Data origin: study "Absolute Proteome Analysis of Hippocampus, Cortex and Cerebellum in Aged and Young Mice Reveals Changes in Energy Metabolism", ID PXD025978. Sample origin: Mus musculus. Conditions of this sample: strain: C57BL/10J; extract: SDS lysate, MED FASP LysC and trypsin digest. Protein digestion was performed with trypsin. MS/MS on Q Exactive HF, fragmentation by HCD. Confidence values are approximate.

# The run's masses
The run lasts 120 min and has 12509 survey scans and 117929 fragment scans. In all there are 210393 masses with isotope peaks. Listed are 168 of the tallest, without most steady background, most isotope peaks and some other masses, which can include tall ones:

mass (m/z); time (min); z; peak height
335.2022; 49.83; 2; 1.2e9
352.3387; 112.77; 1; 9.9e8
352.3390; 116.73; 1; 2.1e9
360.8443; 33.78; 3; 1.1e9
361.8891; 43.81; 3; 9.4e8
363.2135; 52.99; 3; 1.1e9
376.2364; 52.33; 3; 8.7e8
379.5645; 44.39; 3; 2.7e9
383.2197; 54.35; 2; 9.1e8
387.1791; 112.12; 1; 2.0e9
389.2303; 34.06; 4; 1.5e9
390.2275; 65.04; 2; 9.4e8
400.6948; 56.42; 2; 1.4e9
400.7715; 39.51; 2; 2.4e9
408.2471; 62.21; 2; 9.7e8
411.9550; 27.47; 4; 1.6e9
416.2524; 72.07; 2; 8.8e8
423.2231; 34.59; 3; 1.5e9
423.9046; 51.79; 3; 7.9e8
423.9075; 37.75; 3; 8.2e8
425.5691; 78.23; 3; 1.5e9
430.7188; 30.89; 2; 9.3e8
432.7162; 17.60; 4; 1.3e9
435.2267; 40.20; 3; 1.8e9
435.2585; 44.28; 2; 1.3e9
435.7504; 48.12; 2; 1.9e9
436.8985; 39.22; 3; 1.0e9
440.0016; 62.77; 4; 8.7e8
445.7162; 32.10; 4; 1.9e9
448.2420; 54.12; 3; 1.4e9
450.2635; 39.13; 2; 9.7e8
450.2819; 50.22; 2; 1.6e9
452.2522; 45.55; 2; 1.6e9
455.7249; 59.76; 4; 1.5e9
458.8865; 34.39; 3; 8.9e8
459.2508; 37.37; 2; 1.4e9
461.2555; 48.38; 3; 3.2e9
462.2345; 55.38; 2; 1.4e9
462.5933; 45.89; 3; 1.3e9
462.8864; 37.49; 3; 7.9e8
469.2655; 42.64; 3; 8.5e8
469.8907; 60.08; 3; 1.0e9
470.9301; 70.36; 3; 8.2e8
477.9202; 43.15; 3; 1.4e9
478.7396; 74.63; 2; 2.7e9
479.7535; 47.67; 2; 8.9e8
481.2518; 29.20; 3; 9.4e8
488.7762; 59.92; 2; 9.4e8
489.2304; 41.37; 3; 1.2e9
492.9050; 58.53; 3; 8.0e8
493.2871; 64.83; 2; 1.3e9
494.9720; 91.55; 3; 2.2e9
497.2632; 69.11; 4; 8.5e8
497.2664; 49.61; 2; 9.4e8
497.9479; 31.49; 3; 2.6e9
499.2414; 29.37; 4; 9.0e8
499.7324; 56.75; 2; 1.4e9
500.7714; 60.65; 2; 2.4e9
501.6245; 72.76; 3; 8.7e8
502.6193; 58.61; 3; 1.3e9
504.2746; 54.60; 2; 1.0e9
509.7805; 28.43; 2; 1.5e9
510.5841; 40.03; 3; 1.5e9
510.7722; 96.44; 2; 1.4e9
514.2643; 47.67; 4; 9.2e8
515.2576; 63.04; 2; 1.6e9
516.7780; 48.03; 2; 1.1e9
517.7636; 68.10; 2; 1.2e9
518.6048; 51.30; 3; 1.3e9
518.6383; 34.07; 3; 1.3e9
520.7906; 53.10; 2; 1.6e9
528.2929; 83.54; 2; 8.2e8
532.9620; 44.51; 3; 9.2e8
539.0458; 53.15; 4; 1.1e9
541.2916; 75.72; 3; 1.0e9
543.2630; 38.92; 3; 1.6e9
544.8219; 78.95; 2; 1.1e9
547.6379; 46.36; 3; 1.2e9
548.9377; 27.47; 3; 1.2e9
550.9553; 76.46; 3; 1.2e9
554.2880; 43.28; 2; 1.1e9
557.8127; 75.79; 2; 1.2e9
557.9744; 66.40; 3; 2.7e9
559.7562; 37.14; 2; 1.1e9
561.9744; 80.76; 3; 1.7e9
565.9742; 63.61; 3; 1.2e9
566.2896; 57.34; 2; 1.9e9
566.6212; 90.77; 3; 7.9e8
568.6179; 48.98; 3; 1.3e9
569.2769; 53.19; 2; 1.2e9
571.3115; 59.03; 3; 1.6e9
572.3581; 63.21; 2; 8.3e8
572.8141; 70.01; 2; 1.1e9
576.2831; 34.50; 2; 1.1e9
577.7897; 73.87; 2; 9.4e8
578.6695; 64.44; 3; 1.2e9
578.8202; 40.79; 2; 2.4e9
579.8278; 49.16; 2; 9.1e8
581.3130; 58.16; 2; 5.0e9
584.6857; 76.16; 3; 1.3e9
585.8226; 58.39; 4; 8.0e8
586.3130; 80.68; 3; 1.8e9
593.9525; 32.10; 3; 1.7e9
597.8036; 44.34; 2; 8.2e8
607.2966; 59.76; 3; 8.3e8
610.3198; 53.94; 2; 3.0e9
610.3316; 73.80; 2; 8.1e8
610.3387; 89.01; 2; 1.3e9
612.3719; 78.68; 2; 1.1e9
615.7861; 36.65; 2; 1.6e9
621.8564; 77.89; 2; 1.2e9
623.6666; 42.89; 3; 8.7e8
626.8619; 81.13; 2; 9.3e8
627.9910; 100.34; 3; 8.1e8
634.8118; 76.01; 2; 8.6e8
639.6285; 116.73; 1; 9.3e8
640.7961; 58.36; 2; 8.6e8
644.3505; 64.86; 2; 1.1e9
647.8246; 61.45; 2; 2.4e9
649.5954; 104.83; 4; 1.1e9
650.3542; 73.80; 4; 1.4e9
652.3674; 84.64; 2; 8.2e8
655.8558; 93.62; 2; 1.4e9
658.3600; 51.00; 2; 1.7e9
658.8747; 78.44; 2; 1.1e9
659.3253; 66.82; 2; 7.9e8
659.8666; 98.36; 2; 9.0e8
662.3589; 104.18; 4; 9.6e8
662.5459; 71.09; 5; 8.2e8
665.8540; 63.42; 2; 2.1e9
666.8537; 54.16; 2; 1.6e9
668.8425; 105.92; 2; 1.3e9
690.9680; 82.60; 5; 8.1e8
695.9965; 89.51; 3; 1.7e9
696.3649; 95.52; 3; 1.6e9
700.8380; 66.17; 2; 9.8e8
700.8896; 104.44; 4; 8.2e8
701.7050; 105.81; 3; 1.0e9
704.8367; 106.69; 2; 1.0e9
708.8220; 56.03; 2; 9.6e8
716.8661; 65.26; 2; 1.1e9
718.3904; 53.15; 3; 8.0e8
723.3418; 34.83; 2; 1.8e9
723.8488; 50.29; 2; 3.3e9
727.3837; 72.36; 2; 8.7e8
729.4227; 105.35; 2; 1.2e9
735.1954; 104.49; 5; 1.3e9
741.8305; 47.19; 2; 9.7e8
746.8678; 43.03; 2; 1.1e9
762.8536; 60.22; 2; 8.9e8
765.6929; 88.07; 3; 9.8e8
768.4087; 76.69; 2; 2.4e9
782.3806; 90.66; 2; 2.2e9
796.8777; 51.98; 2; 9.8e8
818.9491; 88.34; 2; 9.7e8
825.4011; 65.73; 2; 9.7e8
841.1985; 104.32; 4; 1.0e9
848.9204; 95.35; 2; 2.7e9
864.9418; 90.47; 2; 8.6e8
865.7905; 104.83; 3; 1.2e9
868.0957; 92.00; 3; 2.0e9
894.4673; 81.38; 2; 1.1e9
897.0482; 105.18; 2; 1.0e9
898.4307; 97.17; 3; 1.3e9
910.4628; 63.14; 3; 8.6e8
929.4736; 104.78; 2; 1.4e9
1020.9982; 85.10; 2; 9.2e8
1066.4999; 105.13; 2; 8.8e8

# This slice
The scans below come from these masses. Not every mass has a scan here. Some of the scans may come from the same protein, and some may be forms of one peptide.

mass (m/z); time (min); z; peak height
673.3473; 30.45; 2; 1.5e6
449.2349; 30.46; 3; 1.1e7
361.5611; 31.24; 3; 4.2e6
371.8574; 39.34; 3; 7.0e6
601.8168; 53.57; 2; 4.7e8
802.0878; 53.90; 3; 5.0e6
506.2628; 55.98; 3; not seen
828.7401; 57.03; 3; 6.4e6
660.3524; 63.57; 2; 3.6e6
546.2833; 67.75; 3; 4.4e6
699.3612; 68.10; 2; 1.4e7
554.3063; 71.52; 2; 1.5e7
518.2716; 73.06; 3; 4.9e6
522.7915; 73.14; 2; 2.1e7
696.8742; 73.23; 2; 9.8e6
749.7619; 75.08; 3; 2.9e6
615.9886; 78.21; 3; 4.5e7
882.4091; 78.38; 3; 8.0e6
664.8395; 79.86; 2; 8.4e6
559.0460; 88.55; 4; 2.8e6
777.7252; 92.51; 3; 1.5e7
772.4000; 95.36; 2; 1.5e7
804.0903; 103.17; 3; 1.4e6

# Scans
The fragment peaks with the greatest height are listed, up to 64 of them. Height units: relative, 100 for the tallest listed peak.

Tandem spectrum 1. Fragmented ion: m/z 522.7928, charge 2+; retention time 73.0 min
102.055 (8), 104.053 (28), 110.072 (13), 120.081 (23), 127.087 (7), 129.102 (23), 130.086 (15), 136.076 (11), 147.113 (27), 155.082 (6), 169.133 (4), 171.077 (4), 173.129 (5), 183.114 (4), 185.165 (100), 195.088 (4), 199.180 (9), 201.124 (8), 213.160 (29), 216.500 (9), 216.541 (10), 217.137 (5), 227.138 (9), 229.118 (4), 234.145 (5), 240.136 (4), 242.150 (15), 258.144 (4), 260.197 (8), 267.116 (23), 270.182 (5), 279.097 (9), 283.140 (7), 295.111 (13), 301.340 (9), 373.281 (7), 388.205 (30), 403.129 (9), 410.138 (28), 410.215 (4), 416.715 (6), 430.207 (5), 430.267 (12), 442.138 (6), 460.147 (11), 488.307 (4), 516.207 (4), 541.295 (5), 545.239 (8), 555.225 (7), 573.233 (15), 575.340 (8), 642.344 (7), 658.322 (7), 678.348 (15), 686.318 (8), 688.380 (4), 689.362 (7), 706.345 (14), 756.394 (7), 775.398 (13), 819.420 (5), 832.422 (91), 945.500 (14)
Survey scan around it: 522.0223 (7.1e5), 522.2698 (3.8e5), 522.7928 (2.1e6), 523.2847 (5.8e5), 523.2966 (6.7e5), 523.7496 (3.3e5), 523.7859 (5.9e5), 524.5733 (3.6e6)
Suggested sequence: VLGPCSDILK
Probability correct: 0.99
Source protein: cAMP-dependent protein kinase type I-alpha regulatory subunit (Prkar1a, Q9DBC7)
Peak labels: int(GP-CO) 127.09, y1-H2O 129.10, y1-NH3 130.09, y1 147.11, int(GP) 155.08, a2 185.17, int(DI-CO) 201.12, b2 213.16, int(DI) 229.12, y2 260.20, b3 270.18, y3 373.28, y7++ 388.21, int(PCSD) 403.13, y8++ 416.72, y4 488.31, y5 575.34, y6 678.35, y7 775.40, y8 832.42, y9 945.50

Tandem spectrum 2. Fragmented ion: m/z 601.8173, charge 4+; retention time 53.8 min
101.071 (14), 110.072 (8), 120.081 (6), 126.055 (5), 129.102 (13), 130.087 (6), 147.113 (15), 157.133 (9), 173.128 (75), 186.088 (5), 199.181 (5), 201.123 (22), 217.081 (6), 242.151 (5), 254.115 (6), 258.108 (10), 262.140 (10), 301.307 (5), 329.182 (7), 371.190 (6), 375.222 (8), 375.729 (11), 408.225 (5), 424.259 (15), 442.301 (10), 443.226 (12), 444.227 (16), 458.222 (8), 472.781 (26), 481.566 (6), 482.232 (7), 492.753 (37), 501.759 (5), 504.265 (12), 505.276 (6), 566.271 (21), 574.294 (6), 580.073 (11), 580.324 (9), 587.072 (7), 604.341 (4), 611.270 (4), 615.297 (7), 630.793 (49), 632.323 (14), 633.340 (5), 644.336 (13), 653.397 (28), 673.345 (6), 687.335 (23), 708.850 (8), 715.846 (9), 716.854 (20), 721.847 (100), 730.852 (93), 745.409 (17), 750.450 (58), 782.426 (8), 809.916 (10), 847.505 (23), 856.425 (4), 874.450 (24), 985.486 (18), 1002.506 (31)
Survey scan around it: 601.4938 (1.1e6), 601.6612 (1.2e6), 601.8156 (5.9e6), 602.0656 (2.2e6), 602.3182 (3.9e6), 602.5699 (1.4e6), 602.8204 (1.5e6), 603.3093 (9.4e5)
Suggested sequence: TGIRTDSREDEISPPPPNPVVK
Probability correct: 0.99
Source protein: cAMP-dependent protein kinase type I-alpha regulatory subunit (Prkar1a, Q9DBC7)
Peak labels: y1-H2O 129.10, y1-NH3 130.09, y1 147.11, y3++ 173.13, int(TD) 217.08, y7++ 375.73, int(PNPV) 408.23, y8++ 424.26, y4 442.30, y9++ 472.78, int(PPNPV) 505.28, b10++ 566.27, int(PPNPVV) 604.34, b11++ 630.79, b6 644.34, y6 653.40, b12++ 687.34, b13-H2O++ 721.85, b13++ 730.85, y7 750.45, y8 847.51
Likely co-fragmented peptide: SIQEIQELDK (2+, m/z 601.82): b2 201.12, y2 262.14, b3 329.18, y3 375.22, b4 458.22, y4 504.27, y5 632.32, y6 745.41, y7 874.45, y8 1002.51

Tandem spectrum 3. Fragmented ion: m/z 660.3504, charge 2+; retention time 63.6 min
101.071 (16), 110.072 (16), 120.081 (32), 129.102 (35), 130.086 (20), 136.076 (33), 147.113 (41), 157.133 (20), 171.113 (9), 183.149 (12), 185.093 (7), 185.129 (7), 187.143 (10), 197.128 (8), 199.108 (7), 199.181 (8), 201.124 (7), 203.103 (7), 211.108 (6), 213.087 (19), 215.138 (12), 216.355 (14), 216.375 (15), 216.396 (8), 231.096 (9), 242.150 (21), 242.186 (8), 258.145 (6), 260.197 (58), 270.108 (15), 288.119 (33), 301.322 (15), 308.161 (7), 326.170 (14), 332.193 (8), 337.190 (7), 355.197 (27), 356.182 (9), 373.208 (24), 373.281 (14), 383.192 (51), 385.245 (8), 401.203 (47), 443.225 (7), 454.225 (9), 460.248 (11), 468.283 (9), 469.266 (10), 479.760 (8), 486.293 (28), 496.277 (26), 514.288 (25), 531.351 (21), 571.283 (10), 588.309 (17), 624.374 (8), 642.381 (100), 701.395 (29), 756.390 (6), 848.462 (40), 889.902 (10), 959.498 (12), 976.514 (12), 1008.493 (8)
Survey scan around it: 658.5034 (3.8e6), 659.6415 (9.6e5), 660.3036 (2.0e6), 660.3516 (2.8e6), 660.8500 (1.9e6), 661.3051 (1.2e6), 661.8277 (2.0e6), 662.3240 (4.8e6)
Suggested sequence: ETLQFLQQNAK
Probability correct: 0.99
Source protein: Gamma-tubulin complex component 2 (Tubgcp2, Q921G8)
Peak labels: Imm-Q 101.07, Imm-F 120.08, y1-H2O 129.10, y1-NH3 130.09, y1 147.11, y2-NH3 201.12, a2 203.10, b2-H2O 213.09, b2 231.10, b3-H2O 326.17, y3 332.19, y4-NH3 443.23, b4-H2O 454.23, y4 460.25, y5-NH3 571.28, y5 588.31, y6 701.40, y7 848.46, y8-NH3 959.50, y8 976.51

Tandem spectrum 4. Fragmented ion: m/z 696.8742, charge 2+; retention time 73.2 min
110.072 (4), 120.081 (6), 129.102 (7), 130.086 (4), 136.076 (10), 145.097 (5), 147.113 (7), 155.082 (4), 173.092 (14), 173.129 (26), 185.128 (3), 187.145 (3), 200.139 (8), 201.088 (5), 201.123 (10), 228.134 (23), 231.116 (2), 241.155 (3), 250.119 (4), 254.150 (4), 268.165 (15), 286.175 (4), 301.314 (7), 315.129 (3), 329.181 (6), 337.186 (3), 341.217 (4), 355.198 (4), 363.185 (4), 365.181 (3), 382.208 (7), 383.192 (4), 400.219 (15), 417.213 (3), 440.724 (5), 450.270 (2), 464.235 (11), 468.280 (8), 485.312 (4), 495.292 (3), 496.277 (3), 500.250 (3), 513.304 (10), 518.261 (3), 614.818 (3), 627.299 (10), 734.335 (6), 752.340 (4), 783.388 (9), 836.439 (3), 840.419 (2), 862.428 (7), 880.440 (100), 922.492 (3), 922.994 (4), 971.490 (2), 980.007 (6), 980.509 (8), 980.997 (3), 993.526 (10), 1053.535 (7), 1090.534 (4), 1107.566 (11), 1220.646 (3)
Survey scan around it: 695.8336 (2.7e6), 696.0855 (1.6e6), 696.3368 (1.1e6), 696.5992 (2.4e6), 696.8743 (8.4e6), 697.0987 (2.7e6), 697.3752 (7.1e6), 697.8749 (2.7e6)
Suggested sequence: ATLNLPGVYTSEK
Probability correct: 0.99
Source protein: Cytoplasmic phosphatidylinositol transfer protein 1 (Pitpnc1, Q8K4R4)
Peak labels: y1-H2O 129.10, y1-NH3 130.09, Imm-Y 136.08, a2 145.10, y1 147.11, b2-H2O 155.08, b2 173.09, int(LN-CO) 200.14, int(LN) 228.13, int(PGV) 254.15, b3-H2O 268.17, b3 286.18, int(TLN) 329.18, int(LNL) 341.22, y3 363.19, b4-H2O 382.21, b4-NH3 383.19, b4 400.22, int(PGVY) 417.21, y8++ 440.72, y4 464.24, b5-H2O 495.29, b5-NH3 496.28, b5 513.30, int(PGVYT) 518.26, y5 627.30, y7 783.39, y8-H2O 862.43, y8 880.44, y9 993.53, y10-NH3 1090.53, y10 1107.57, y11 1220.65

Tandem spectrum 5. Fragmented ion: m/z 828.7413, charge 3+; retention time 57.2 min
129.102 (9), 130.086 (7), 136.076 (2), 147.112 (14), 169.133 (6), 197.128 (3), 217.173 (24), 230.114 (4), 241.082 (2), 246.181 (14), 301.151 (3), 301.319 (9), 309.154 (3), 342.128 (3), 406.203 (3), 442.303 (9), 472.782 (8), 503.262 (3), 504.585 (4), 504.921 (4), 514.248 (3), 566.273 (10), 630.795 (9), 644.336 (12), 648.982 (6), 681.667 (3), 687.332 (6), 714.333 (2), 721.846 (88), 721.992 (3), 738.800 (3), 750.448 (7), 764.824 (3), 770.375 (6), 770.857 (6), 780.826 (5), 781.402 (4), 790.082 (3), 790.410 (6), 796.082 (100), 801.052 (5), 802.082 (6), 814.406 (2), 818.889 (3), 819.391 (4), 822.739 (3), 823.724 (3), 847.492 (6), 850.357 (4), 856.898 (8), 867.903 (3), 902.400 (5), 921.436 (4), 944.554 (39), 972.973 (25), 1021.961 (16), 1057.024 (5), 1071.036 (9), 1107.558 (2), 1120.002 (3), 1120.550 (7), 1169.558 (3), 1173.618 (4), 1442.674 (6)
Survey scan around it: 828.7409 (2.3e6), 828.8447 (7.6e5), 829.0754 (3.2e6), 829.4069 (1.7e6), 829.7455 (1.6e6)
Against scan 2, this peptide measures about 79.96 Da heavier. Recurring here: scan 2's b6, b10++, b11++, b12++, y1, y4, y7 and y9++.
Suggested sequence: TGIRTDSREDEIS(ph)PPPPNPVVK
Probability correct: 0.90
Source protein: cAMP-dependent protein kinase type I-alpha regulatory subunit (Prkar1a, Q9DBC7)
Peak labels: y1-H2O 129.10, y1-NH3 130.09, y1 147.11, int(PV-CO) 169.13, int(PV) 197.13, y2 246.18, int(PPN) 309.15, y4 442.30, y9++ 472.78, int(PPPPN) 503.26, b10++ 566.27, b11++ 630.80, b6 644.34, b12++ 687.33, b7-NH3 714.33, b13-H3PO4++ 721.85, y7 750.45, b14-H3PO4++ 770.38, parent-H3PO4+++ 796.08, parent-H2O+++ 822.74, y9 944.55, b18-H3PO4++ 972.97, b18++ 1021.96, b20-H3PO4++ 1071.04, b21++ 1169.56, b13-H3PO4 1442.67

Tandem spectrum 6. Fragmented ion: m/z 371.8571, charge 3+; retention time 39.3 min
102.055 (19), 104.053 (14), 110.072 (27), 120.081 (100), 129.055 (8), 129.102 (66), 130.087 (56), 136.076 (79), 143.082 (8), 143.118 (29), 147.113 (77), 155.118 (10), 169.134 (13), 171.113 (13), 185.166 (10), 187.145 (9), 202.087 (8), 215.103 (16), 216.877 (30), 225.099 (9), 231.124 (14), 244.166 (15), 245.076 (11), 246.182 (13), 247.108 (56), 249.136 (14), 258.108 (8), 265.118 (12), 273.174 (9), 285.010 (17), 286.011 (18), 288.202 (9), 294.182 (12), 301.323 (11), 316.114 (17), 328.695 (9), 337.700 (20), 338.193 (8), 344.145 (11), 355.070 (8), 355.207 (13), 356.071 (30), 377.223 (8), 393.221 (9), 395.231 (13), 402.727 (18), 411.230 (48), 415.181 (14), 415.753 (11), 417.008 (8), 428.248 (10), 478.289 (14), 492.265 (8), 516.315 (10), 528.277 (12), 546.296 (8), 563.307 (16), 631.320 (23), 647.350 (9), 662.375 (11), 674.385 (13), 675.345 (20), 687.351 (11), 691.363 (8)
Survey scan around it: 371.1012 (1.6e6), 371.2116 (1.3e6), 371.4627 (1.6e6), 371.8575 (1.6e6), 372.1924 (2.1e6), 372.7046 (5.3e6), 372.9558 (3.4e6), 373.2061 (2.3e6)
Suggested sequence: EYFERLEK
Probability correct: 0.98
Source protein: cAMP-dependent protein kinase type I-alpha regulatory subunit (Prkar1a, Q9DBC7)
Peak labels: a1 102.06, Imm-F 120.08, y1-H2O 129.10, y1-NH3 130.09, Imm-Y 136.08, y1 147.11, a2 265.12, y4++ 273.17, y6++ 411.23, int(ERLE) 528.28, y5 674.39
Likely co-fragmented peptide: VDEAVAVLQAHHAK (4+, m/z 372.70): b2 215.10, b3 344.15, y3 355.21, b4 415.18, y4 492.27, y5 563.31, y6 691.36

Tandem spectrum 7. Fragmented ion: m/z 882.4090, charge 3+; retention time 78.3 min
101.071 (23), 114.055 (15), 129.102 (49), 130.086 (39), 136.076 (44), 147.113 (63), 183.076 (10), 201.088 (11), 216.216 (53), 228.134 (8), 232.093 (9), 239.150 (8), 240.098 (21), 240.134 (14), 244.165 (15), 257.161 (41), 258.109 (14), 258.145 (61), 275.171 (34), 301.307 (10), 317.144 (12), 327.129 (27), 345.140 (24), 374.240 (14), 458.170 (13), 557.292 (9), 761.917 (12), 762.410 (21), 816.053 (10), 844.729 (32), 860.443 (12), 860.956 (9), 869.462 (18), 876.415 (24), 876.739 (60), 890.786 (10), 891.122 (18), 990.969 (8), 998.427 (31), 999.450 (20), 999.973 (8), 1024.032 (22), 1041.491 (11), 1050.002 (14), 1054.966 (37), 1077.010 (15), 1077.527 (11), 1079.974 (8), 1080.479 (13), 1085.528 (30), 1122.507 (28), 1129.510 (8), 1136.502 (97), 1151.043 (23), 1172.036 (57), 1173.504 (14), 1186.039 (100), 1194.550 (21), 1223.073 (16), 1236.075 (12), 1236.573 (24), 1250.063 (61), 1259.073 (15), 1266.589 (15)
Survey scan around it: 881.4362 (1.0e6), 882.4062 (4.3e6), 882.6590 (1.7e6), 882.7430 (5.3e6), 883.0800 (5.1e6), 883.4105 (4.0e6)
Suggested sequence: (ac)-ASGSMATSEEERSLRECELYVQK
Probability correct: 0.99
Source protein: cAMP-dependent protein kinase type I-alpha regulatory subunit (Prkar1a, Q9DBC7)
Peak labels: Imm-Q 101.07, b1 114.06, y1-H2O 129.10, y1-NH3 130.09, Imm-Y 136.08, y1 147.11, b2-H2O 183.08, b2 201.09, int(VQ) 228.13, int(SGS) 232.09, b3-H2O 240.10, y2-H2O 257.16, b3 258.11, y2-NH3 258.15, y2 275.17, a4 317.14, b4-H2O 327.13, b4 345.14, y3 374.24, b5-H2O 458.17, y12++ 762.41, y22+++ 844.73, parent-H2O+++ 876.42, parent-NH3+++ 876.74, y16-NH3++ 990.97, b18++ 998.43, y17-NH3++ 1041.49, y17++ 1050.00, b19++ 1054.97, y18-NH3++ 1077.01, y18++ 1085.53, b20++ 1136.50, y19++ 1151.04, b21++ 1186.04, y20++ 1194.55, y21++ 1223.07, b22++ 1250.06, y22++ 1266.59

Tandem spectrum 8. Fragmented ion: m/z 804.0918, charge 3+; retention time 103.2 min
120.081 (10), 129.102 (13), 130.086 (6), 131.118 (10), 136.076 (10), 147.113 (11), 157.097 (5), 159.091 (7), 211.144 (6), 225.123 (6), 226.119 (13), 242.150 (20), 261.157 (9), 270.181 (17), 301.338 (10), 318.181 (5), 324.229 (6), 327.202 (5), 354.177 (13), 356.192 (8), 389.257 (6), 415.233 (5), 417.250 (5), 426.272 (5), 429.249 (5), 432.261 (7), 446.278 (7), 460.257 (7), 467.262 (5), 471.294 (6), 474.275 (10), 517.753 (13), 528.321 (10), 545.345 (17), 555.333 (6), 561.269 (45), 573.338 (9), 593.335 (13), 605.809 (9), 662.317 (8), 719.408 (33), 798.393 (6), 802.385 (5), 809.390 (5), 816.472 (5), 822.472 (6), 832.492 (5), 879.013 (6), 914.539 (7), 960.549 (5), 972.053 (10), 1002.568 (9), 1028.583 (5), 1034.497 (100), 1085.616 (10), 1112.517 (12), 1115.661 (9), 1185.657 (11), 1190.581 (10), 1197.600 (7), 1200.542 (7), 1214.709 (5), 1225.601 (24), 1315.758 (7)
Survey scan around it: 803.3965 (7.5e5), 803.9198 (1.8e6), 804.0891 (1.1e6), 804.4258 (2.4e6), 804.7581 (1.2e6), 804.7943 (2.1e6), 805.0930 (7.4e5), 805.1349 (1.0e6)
Suggested sequence: YWDQRYTVLPQQIPSFLQK
Probability correct: 0.90
Source protein: Gamma-tubulin complex component 2 (Tubgcp2, Q921G8)
Peak labels: Imm-F 120.08, y1-H2O 129.10, y1-NH3 130.09, Imm-Y 136.08, y1 147.11, Imm-W 159.09, int(PQQ) 354.18, int(LPQQ) 467.26, y10++ 593.34, y6 719.41, y7 832.49, y8 960.55, b8 1112.52, y10 1185.66, a9 1197.60, b9 1225.60

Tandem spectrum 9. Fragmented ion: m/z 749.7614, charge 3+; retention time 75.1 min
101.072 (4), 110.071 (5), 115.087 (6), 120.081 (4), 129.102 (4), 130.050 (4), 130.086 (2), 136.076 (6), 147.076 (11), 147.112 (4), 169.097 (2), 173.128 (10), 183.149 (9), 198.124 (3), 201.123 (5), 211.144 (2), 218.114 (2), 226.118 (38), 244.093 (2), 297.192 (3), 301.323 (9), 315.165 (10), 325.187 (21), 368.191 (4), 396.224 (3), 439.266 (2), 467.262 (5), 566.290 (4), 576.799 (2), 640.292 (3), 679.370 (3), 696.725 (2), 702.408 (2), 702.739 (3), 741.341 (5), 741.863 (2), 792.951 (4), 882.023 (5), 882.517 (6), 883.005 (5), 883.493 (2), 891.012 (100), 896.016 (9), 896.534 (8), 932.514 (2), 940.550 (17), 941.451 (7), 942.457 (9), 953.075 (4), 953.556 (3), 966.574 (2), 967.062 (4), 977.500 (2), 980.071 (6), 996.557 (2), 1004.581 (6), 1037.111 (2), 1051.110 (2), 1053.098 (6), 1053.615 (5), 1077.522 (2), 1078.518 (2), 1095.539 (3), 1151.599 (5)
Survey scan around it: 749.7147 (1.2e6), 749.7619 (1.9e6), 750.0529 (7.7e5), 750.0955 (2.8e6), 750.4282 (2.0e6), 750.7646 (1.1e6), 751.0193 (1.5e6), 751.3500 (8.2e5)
Suggested sequence: AAPQVPVPRGPSAPAPRVAIPAQ
Probability correct: 0.90
Source protein: Gamma-tubulin complex component 2 (Tubgcp2, Q921G8)
Peak labels: Imm-Q 101.07, a2 115.09, y1-NH3 130.05, y1 147.08, int(AP) 169.10, int(IP-CO) 183.15, int(PQ-CO) 198.12, int(IP) 211.14, y2 218.11, int(PQ) 226.12, y3 315.17, int(PQV) 325.19, b4 368.19, int(APQV) 396.22, a5 439.27, b5 467.26, y21+++ 702.41, y21+++ 13C 702.74, y16++ 792.95, y18++ 891.01, y19++ 940.55, b20++ 967.06, y20++ 1004.58, b22++ 1051.11, y21++ 1053.10

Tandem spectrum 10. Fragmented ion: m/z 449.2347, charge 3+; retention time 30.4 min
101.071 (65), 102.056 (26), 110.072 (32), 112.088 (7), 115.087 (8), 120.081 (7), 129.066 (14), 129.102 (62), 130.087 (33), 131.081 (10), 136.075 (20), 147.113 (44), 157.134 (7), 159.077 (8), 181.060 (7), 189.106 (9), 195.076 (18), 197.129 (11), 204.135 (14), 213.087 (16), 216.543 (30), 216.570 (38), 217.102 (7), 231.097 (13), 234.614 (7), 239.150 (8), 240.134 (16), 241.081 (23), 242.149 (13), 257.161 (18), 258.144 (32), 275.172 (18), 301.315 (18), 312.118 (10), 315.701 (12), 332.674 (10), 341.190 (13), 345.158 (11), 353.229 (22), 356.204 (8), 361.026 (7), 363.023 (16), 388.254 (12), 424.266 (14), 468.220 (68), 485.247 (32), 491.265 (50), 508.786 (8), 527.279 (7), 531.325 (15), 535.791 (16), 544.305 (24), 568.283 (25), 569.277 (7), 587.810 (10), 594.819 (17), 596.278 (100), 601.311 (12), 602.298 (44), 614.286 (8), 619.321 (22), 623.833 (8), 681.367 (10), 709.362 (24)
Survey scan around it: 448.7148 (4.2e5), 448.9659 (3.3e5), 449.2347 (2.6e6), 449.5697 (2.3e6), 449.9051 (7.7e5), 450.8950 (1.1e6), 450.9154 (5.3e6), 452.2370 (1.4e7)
Suggested sequence: EEARQIQCLQK
Probability correct: 0.99
Source protein: cAMP-dependent protein kinase type I-alpha regulatory subunit (Prkar1a, Q9DBC7)
Peak labels: Imm-Q 101.07, a1 102.06, Imm-R-NH3 112.09, y1-H2O 129.10, y1-NH3 130.09, y1 147.11, int(CL-CO) 189.11, int(CL) 217.10, a2 231.10, b4-H2O++ 234.61, b2-H2O 241.08, int(QI) 242.15, y2-H2O 257.16, y2-NH3 258.14, y2 275.17, b3-H2O 312.12, int(IQC) 345.16, int(ARQ) 356.20, y3 388.25, b4-H2O 468.22, int(EARQ) 485.25, y4 491.27, y8++ 508.79, y9-NH3++ 535.79, y9++ 544.31, b5-H2O 596.28, y5-NH3 602.30, b5 614.29, y5 619.32, b6-H2O 709.36

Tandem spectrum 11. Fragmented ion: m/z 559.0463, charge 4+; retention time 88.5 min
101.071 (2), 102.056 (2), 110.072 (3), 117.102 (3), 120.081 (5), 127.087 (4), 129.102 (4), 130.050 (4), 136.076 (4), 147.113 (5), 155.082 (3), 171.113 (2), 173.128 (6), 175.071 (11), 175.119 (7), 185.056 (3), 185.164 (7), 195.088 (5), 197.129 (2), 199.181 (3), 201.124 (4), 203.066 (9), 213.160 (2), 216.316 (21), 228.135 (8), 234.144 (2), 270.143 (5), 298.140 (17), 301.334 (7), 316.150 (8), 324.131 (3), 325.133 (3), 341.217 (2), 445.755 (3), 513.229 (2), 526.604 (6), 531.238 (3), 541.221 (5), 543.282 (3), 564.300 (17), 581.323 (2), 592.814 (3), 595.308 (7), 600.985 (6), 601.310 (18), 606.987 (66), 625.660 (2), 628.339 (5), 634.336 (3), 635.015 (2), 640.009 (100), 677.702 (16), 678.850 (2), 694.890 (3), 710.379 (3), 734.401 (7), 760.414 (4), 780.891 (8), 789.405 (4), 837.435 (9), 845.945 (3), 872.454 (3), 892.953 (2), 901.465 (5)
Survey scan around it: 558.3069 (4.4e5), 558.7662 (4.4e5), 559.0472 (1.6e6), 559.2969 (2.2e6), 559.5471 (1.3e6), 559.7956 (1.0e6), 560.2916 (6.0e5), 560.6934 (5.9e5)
Suggested sequence: DSIVQLCTTRPERPMAFLR
Probability correct: 0.90
Source protein: cAMP-dependent protein kinase type I-alpha regulatory subunit (Prkar1a, Q9DBC7)
Peak labels: Imm-Q 101.07, Imm-E 102.06, Imm-F 120.08, int(SI-CO) 173.13, a2 175.07, y1 175.12, b2-H2O 185.06, int(IV-CO) 185.16, int(SI) 201.12, b2 203.07, int(IV) 213.16, int(VQ) 228.14, b3-H2O 298.14, b3 316.15, int(IVQ) 341.22, y7++ 445.76, y13+++ 526.60, b5 543.28, y14+++ 564.30, y15+++ 606.99, y10-NH3++ 628.34, y16+++ 640.01, y17+++ 677.70, y6 734.40, y13-NH3++ 780.89, y13++ 789.41, y14-NH3++ 837.44, y14++ 845.95, y15-NH3++ 901.47

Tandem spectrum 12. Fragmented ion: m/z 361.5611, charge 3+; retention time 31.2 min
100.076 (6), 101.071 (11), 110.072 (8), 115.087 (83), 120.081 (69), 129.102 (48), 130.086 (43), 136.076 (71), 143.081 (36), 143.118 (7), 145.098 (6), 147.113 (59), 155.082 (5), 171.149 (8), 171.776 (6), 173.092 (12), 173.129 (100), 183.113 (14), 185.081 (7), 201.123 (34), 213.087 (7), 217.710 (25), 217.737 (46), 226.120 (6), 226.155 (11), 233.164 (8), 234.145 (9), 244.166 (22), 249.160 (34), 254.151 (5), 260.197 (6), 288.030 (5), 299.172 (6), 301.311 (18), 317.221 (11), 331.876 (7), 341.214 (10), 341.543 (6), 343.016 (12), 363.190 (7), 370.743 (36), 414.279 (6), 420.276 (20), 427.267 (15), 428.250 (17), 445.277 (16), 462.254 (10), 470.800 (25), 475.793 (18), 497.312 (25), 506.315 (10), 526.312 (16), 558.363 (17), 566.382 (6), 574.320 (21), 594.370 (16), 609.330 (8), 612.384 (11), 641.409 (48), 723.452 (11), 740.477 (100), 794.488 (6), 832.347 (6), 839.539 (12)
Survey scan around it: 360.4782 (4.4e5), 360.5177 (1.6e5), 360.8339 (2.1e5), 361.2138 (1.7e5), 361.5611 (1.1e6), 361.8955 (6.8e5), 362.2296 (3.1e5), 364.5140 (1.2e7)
Suggested sequence: AATVVARGPLK
Probability correct: 0.99
Source protein: cAMP-dependent protein kinase type I-alpha regulatory subunit (Prkar1a, Q9DBC7) (or a close relative)
Peak labels: a2 115.09, y1-H2O 129.10, y1-NH3 130.09, b2 143.08, y1 147.11, b3-H2O 226.12, y2 260.20, y7++ 370.74, y8++ 420.28, y9++ 470.80, y10-H2O++ 497.31, y10++ 506.32, y6 641.41, y7-NH3 723.45, y7 740.48, y8 839.54

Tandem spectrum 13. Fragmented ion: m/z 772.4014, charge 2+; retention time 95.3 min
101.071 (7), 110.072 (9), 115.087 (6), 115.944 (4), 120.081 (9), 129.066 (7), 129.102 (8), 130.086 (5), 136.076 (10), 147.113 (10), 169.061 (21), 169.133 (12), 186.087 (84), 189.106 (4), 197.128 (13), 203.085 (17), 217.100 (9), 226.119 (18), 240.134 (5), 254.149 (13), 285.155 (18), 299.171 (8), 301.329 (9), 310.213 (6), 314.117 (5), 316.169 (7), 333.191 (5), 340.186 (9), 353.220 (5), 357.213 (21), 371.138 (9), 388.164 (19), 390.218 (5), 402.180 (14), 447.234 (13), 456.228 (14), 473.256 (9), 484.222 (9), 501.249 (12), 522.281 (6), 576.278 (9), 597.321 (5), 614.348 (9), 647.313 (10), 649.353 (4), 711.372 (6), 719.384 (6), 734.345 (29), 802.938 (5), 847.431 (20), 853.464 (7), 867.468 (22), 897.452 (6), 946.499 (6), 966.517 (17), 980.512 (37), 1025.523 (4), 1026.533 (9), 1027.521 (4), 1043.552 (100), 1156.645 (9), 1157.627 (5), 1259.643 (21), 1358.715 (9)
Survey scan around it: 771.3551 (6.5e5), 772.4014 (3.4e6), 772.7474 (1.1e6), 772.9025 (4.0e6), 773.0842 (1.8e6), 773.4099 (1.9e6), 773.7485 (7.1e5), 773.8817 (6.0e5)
Suggested sequence: GQVCLPVISAENWK
Probability correct: 0.99
Source protein: Ubiquitin-conjugating enzyme E2 L3 (Ube2l3, P68037)
Peak labels: Imm-Q 101.07, y1-H2O 129.10, y1-NH3 130.09, y1 147.11, b2-NH3 169.06, int(PV-CO) 169.13, b2 186.09, int(CL-CO) 189.11, int(PV) 197.13, int(VC) 203.09, int(CL) 217.10, b3 285.16, int(LPV) 310.21, y2-NH3 316.17, y2 333.19, b4-NH3 371.14, b4 388.16, y3 447.23, a5 473.26, b5-NH3 484.22, b5 501.25, y9++ 522.28, y4 576.28, int(PVISAE) 597.32, y5 647.31, y6 734.35, y7 847.43, y8 946.50, y9-NH3 1026.53, y9 1043.55, y10 1156.65, y11 1259.64, y12 1358.72

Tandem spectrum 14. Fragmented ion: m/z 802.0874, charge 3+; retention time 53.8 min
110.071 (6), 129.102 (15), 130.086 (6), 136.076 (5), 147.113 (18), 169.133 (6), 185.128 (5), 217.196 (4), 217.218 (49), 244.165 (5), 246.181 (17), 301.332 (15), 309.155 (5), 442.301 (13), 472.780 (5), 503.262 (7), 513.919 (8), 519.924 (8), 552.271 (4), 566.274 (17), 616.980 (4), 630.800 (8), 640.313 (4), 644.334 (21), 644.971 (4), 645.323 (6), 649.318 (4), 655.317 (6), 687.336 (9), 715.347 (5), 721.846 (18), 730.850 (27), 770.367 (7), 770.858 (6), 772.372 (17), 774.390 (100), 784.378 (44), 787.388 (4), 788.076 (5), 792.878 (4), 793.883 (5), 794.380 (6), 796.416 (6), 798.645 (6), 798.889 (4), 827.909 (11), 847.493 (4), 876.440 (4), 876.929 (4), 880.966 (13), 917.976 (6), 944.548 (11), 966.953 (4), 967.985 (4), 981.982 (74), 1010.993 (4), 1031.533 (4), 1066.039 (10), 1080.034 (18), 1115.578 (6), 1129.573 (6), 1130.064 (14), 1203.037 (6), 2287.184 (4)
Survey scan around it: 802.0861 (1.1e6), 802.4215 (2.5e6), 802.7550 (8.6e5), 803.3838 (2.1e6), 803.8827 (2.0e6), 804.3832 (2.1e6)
Same neutral mass as scan 2, at another charge and at about the same time. Recurring here: that scan's b10++, b11++, b12++, b13++, y1, y4, y8 and y9++.
Suggested sequence: TGIRTDSREDEISPPPPNPVVK
Probability correct: 0.99
Source protein: cAMP-dependent protein kinase type I-alpha regulatory subunit (Prkar1a, Q9DBC7)
Peak labels: y1-H2O 129.10, y1-NH3 130.09, y1 147.11, a3 244.17, y2 246.18, int(PPN) 309.16, y4 442.30, y9++ 472.78, int(PPPPN) 503.26, b10++ 566.27, b11++ 630.80, b6 644.33, b12++ 687.34, b13-H2O++ 721.85, b13++ 730.85, b14-H2O++ 770.37, b14-NH3++ 770.86, parent-NH3+++ 796.42, b15++ 827.91, y8 847.49, b16++ 876.44, y16++ 880.97, y9 944.55, b18++ 981.98, b20++ 1080.03, b21++ 1129.57

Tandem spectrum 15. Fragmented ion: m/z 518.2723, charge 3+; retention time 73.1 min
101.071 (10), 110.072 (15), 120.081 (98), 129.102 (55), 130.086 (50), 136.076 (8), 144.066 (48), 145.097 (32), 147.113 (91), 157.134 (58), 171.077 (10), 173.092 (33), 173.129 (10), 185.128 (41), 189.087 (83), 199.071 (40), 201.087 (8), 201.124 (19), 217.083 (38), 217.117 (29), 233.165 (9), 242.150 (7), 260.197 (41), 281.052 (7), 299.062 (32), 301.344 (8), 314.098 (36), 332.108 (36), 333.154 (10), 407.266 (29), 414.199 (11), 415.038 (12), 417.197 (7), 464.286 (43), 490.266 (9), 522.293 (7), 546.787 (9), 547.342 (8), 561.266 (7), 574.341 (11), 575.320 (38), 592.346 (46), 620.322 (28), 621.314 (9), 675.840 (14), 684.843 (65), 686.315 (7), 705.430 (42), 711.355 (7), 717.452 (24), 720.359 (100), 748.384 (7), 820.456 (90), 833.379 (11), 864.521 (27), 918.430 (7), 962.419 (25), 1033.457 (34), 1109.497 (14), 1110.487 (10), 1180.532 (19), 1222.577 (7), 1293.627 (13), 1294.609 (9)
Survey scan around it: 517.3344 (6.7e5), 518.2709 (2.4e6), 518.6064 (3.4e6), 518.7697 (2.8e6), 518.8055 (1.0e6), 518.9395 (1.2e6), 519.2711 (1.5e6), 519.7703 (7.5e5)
Suggested sequence: IAEFSRTPEDFLK
Probability correct: 0.99
Source protein: Gamma-tubulin complex component 2 (Tubgcp2, Q921G8)
Peak labels: Imm-F 120.08, y1-H2O 129.10, y1-NH3 130.09, y1 147.11, a2 157.13, b2 185.13, y2 260.20, y3 407.27, y4 522.29, y9++ 546.79, y10++ 620.32, y11-H2O++ 675.84, y11++ 684.84, y12-H2O++ 711.36, y12++ 720.36, y6 748.38
Likely co-fragmented peptide: TAFGIISTVK (2+, m/z 518.80): b2 173.09, b5 490.27, y5 547.34, y7 717.45, y8 864.52

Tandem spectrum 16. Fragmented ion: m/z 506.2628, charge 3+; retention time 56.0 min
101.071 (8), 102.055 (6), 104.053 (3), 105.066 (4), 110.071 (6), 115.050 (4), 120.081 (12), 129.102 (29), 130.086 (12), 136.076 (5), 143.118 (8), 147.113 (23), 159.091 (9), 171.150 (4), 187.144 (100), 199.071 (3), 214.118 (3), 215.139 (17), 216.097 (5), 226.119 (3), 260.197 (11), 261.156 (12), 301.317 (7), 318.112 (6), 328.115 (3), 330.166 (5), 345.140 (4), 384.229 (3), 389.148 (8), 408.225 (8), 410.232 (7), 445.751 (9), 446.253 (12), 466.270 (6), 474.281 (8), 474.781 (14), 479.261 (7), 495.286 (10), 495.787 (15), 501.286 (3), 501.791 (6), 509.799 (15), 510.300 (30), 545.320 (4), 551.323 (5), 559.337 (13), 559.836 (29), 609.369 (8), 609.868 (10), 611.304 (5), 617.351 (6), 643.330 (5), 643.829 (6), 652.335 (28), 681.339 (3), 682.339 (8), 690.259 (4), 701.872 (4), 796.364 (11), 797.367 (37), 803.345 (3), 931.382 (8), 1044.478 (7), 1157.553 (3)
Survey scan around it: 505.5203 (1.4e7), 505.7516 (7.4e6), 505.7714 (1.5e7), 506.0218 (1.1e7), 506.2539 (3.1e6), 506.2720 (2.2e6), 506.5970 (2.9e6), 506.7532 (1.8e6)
Suggested sequence: GGVWRNTEDEILK
Probability correct: 0.99
Source protein: Cell division cycle 5-like protein (Cdc5l, Q6A068)
Peak labels: Imm-E 102.06, b2 115.05, y1-H2O 129.10, y1-NH3 130.09, y1 147.11, Imm-W 159.09, y3++ 187.14, b3 214.12, y2 260.20, int(NTE) 345.14, y5 617.35, y10-H2O++ 643.33, y10-H2O++ 13C 643.83, y10++ 652.34, y11++ 701.87
Likely co-fragmented peptide: TLDAMAFNK (2+, m/z 505.75): b2 215.14, y2 261.16, b3 330.17, y3 408.23, y4 479.26, y6 681.34, y7 796.36

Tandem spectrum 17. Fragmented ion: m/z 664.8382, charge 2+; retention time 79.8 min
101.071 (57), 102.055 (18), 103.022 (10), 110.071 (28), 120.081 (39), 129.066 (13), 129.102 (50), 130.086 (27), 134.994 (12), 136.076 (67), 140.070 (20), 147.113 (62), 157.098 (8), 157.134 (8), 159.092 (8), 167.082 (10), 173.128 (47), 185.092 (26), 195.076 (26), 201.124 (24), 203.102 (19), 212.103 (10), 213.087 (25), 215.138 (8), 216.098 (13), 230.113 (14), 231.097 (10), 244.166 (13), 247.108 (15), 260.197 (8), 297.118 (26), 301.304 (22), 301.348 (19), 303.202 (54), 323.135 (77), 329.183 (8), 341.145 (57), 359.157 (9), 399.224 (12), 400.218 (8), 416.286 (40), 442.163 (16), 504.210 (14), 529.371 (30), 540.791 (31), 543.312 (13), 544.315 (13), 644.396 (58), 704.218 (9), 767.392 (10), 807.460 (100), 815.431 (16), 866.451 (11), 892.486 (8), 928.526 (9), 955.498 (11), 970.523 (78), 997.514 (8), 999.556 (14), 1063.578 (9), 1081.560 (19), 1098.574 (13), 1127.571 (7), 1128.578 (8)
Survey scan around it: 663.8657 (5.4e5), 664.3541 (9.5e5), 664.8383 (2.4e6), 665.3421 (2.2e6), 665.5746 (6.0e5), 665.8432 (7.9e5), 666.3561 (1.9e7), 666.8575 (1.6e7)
Suggested sequence: none found

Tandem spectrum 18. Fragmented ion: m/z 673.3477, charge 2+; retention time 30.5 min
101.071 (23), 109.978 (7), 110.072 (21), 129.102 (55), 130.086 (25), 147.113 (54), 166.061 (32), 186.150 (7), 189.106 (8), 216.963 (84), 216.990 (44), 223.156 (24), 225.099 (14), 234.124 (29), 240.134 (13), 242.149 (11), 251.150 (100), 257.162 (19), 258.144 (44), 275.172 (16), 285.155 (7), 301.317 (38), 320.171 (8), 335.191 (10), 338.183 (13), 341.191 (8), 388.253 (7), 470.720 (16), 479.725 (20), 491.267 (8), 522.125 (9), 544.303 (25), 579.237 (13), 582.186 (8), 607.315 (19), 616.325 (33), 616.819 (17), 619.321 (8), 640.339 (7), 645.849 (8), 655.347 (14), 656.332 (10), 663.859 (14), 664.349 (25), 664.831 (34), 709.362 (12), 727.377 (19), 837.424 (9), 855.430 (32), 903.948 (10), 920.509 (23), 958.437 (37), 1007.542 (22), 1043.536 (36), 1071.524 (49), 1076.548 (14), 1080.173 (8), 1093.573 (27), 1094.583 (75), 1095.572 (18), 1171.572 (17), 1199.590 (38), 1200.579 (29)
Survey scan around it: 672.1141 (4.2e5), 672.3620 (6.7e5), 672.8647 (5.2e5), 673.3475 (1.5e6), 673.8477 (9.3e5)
The same neutral mass as scan 10, at another charge and at about the same time. Shared peaks include that scan's y1, y2, y3, y4, y5 and y9++.
Suggested sequence: EEARQIQCLQK
Probability correct: 0.99
Source protein: cAMP-dependent protein kinase type I-alpha regulatory subunit (Prkar1a, Q9DBC7)
Peak labels: Imm-Q 101.07, y1-H2O 129.10, y1-NH3 130.09, y1 147.11, y2-H2O 257.16, y2-NH3 258.14, y2 275.17, y3 388.25, b8-H2O++ 470.72, b8++ 479.73, y4 491.27, y9++ 544.30, y5 619.32, parent-H2O++ 664.35, parent-NH3++ 664.83, b6-H2O 709.36, b6 727.38, b7-H2O 837.42, b7 855.43, b8 958.44, a9 1043.54, b9 1071.52, b10 1199.59

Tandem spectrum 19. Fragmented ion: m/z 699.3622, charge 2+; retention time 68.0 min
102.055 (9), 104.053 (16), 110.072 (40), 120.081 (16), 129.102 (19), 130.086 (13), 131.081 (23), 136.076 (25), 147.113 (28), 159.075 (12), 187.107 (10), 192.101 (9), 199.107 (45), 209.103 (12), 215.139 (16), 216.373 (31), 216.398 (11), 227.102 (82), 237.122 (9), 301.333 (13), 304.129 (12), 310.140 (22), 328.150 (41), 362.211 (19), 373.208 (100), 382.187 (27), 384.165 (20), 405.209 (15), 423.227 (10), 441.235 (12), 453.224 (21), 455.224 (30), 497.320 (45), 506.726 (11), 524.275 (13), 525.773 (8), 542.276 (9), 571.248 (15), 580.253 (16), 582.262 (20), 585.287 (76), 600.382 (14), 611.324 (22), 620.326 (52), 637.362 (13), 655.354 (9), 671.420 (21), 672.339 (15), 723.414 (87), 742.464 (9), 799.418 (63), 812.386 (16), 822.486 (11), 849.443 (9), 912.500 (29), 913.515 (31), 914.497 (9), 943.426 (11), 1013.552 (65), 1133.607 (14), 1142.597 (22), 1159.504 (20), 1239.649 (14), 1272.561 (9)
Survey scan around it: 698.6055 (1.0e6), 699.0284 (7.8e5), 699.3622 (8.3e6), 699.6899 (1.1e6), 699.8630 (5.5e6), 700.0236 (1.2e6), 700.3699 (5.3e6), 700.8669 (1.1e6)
Suggested sequence: SAPETLTLPDPEK
Probability correct: 0.99
Source protein: Cytoplasmic phosphatidylinositol transfer protein 1 (Pitpnc1, Q8K4R4)
Peak labels: Imm-E 102.06, y1-H2O 129.10, y1-NH3 130.09, a2 131.08, y1 147.11, b2 159.08, int(PDP) 310.14, int(PET) 328.15, y3 373.21, int(PETL) 441.24, y5 585.29, y11-H2O++ 611.32, y11++ 620.33, y7 799.42, y8 912.50, y9 1013.55, y10 1142.60, y11 1239.65

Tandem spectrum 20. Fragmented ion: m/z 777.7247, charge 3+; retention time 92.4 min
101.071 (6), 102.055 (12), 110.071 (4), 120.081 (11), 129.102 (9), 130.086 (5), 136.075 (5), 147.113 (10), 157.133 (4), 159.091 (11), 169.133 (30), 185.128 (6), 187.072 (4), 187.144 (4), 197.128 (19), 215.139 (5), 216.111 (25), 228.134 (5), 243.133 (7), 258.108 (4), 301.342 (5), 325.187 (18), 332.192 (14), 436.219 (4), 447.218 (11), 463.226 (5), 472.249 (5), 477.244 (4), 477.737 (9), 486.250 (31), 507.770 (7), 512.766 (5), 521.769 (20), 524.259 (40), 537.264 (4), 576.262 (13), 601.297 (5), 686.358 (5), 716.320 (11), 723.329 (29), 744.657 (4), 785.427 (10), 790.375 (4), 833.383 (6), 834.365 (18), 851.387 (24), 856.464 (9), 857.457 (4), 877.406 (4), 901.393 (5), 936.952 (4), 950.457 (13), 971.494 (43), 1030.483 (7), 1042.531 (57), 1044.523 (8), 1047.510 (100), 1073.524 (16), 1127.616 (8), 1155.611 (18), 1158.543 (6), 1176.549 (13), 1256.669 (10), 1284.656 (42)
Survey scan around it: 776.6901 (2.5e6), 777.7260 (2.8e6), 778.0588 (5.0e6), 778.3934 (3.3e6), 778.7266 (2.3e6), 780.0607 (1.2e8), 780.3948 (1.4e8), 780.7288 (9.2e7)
Suggested sequence: WERLTVADALEPVQFEDGQK
Probability correct: 0.99
Source protein: cAMP-dependent protein kinase type I-alpha regulatory subunit (Prkar1a, Q9DBC7)
Peak labels: Imm-Q 101.07, Imm-E 102.06, Imm-F 120.08, y1-H2O 129.10, y1-NH3 130.09, y1 147.11, int(AL-CO) 157.13, Imm-W 159.09, int(PV-CO) 169.13, int(AL) 185.13, int(AD) 187.07, int(LT-CO) 187.14, int(PV) 197.13, int(LT) 215.14, int(VQ) 228.13, int(LE) 243.13, int(ADA) 258.11, int(PVQ) 325.19, y3 332.19, y4 447.22, b8-H2O++ 477.24, b8-NH3++ 477.74, b8++ 486.25, b9-H2O++ 512.77, b9++ 521.77, y9++ 524.26, y5 576.26, int(PVQFE) 601.30, b5 686.36, int(PVQFED) 716.32, y6 723.33, b6 785.43, y7-H2O 833.38, y7-NH3 834.37, y7 851.39, b7 856.46, y8 950.46, b8 971.49, y9-NH3 1030.48, b9 1042.53, y9 1047.51, a10 1127.62, b10 1155.61, y10-H2O 1158.54, y10 1176.55, a11 1256.67, b11 1284.66

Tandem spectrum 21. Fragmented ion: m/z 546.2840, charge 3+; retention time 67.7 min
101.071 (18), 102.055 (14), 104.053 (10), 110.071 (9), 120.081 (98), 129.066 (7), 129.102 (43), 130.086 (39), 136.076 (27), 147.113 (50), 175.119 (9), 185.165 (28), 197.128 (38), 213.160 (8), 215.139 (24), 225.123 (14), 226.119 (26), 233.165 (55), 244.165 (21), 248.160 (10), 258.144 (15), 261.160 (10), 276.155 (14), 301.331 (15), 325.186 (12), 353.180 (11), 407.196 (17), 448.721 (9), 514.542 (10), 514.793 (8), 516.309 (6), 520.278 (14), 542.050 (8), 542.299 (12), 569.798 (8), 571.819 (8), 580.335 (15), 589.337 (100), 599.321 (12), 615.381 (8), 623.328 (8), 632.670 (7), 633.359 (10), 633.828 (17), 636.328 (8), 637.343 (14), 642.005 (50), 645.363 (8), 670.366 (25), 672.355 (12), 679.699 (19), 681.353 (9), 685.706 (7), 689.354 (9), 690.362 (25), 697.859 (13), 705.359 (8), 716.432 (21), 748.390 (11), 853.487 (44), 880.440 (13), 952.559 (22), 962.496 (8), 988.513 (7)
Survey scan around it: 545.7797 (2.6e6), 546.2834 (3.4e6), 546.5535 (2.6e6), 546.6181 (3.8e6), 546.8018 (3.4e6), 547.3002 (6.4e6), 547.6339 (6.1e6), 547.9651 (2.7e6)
Suggested sequence: ELQQRYADLLMEK
Probability correct: 0.99
Source protein: Cell division cycle 5-like protein (Cdc5l, Q6A068)
Peak labels: Imm-Q 101.07, a1 102.06, Imm-M 104.05, y1-H2O 129.10, y1-NH3 130.09, Imm-Y 136.08, y1 147.11, a2 215.14, b2-H2O 225.12, y2-H2O 258.14, y2 276.16, b3-H2O 353.18, y3 407.20, y4 520.28, y9++ 569.80, y5 633.36, y10++ 633.83, b5-H2O 637.34, b11++ 681.35, y11++ 697.86, y6 748.39

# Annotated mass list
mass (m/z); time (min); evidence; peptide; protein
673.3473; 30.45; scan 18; EEARQIQCLQK; Prkar1a
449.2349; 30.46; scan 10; EEARQIQCLQK; Prkar1a
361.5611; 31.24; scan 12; AATVVARGPLK; Prkar1a (or a close relative)
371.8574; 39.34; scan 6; EYFERLEK; Prkar1a
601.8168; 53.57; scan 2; TGIRTDSREDEISPPPPNPVVK; Prkar1a
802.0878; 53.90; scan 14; TGIRTDSREDEISPPPPNPVVK; Prkar1a
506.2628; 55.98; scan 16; GGVWRNTEDEILK; Cdc5l
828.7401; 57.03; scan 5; TGIRTDSREDEIS(ph)PPPPNPVVK; Prkar1a
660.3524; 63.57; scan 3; ETLQFLQQNAK; Tubgcp2
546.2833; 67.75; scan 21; ELQQRYADLLMEK; Cdc5l
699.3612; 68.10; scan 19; SAPETLTLPDPEK; Pitpnc1
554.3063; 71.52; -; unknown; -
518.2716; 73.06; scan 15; IAEFSRTPEDFLK; Tubgcp2
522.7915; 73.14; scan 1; VLGPCSDILK; Prkar1a
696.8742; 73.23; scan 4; ATLNLPGVYTSEK; Pitpnc1
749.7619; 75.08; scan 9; AAPQVPVPRGPSAPAPRVAIPAQ; Tubgcp2
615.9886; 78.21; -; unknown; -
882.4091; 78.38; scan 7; (ac)-ASGSMATSEEERSLRECELYVQK; Prkar1a
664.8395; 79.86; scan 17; unknown; -
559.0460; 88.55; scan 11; DSIVQLCTTRPERPMAFLR; Prkar1a
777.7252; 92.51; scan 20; WERLTVADALEPVQFEDGQK; Prkar1a
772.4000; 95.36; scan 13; GQVCLPVISAENWK; Ube2l3
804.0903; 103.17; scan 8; YWDQRYTVLPQQIPSFLQK; Tubgcp2

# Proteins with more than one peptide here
- Scans 1, 2, 5, 6, 7, 10, 11, 12, 14, 18 and 20: 8 peptides of cAMP-dependent protein kinase type I-alpha regulatory subunit (Prkar1a, Q9DBC7). These scans cover residues 2-24, 33-92, 262-281, 336-346 and 358-367 of its 381 residues. 1 of the peptides could also come from a close relative.
- Scans 3, 8, 9 and 15: 4 peptides of Gamma-tubulin complex component 2 (Tubgcp2, Q921G8). These scans cover residues 53-65, 93-103, 427-445 and 883-905 of its 905 residues.
- Scans 4 and 19: 2 peptides of Cytoplasmic phosphatidylinositol transfer protein 1 (Pitpnc1, Q8K4R4). These scans cover residues 299-311 and 313-325 of its 332 residues.
- Scans 16 and 21: 2 peptides of Cell division cycle 5-like protein (Cdc5l, Q6A068). These scans cover residues 8-20 and 783-795 of its 802 residues.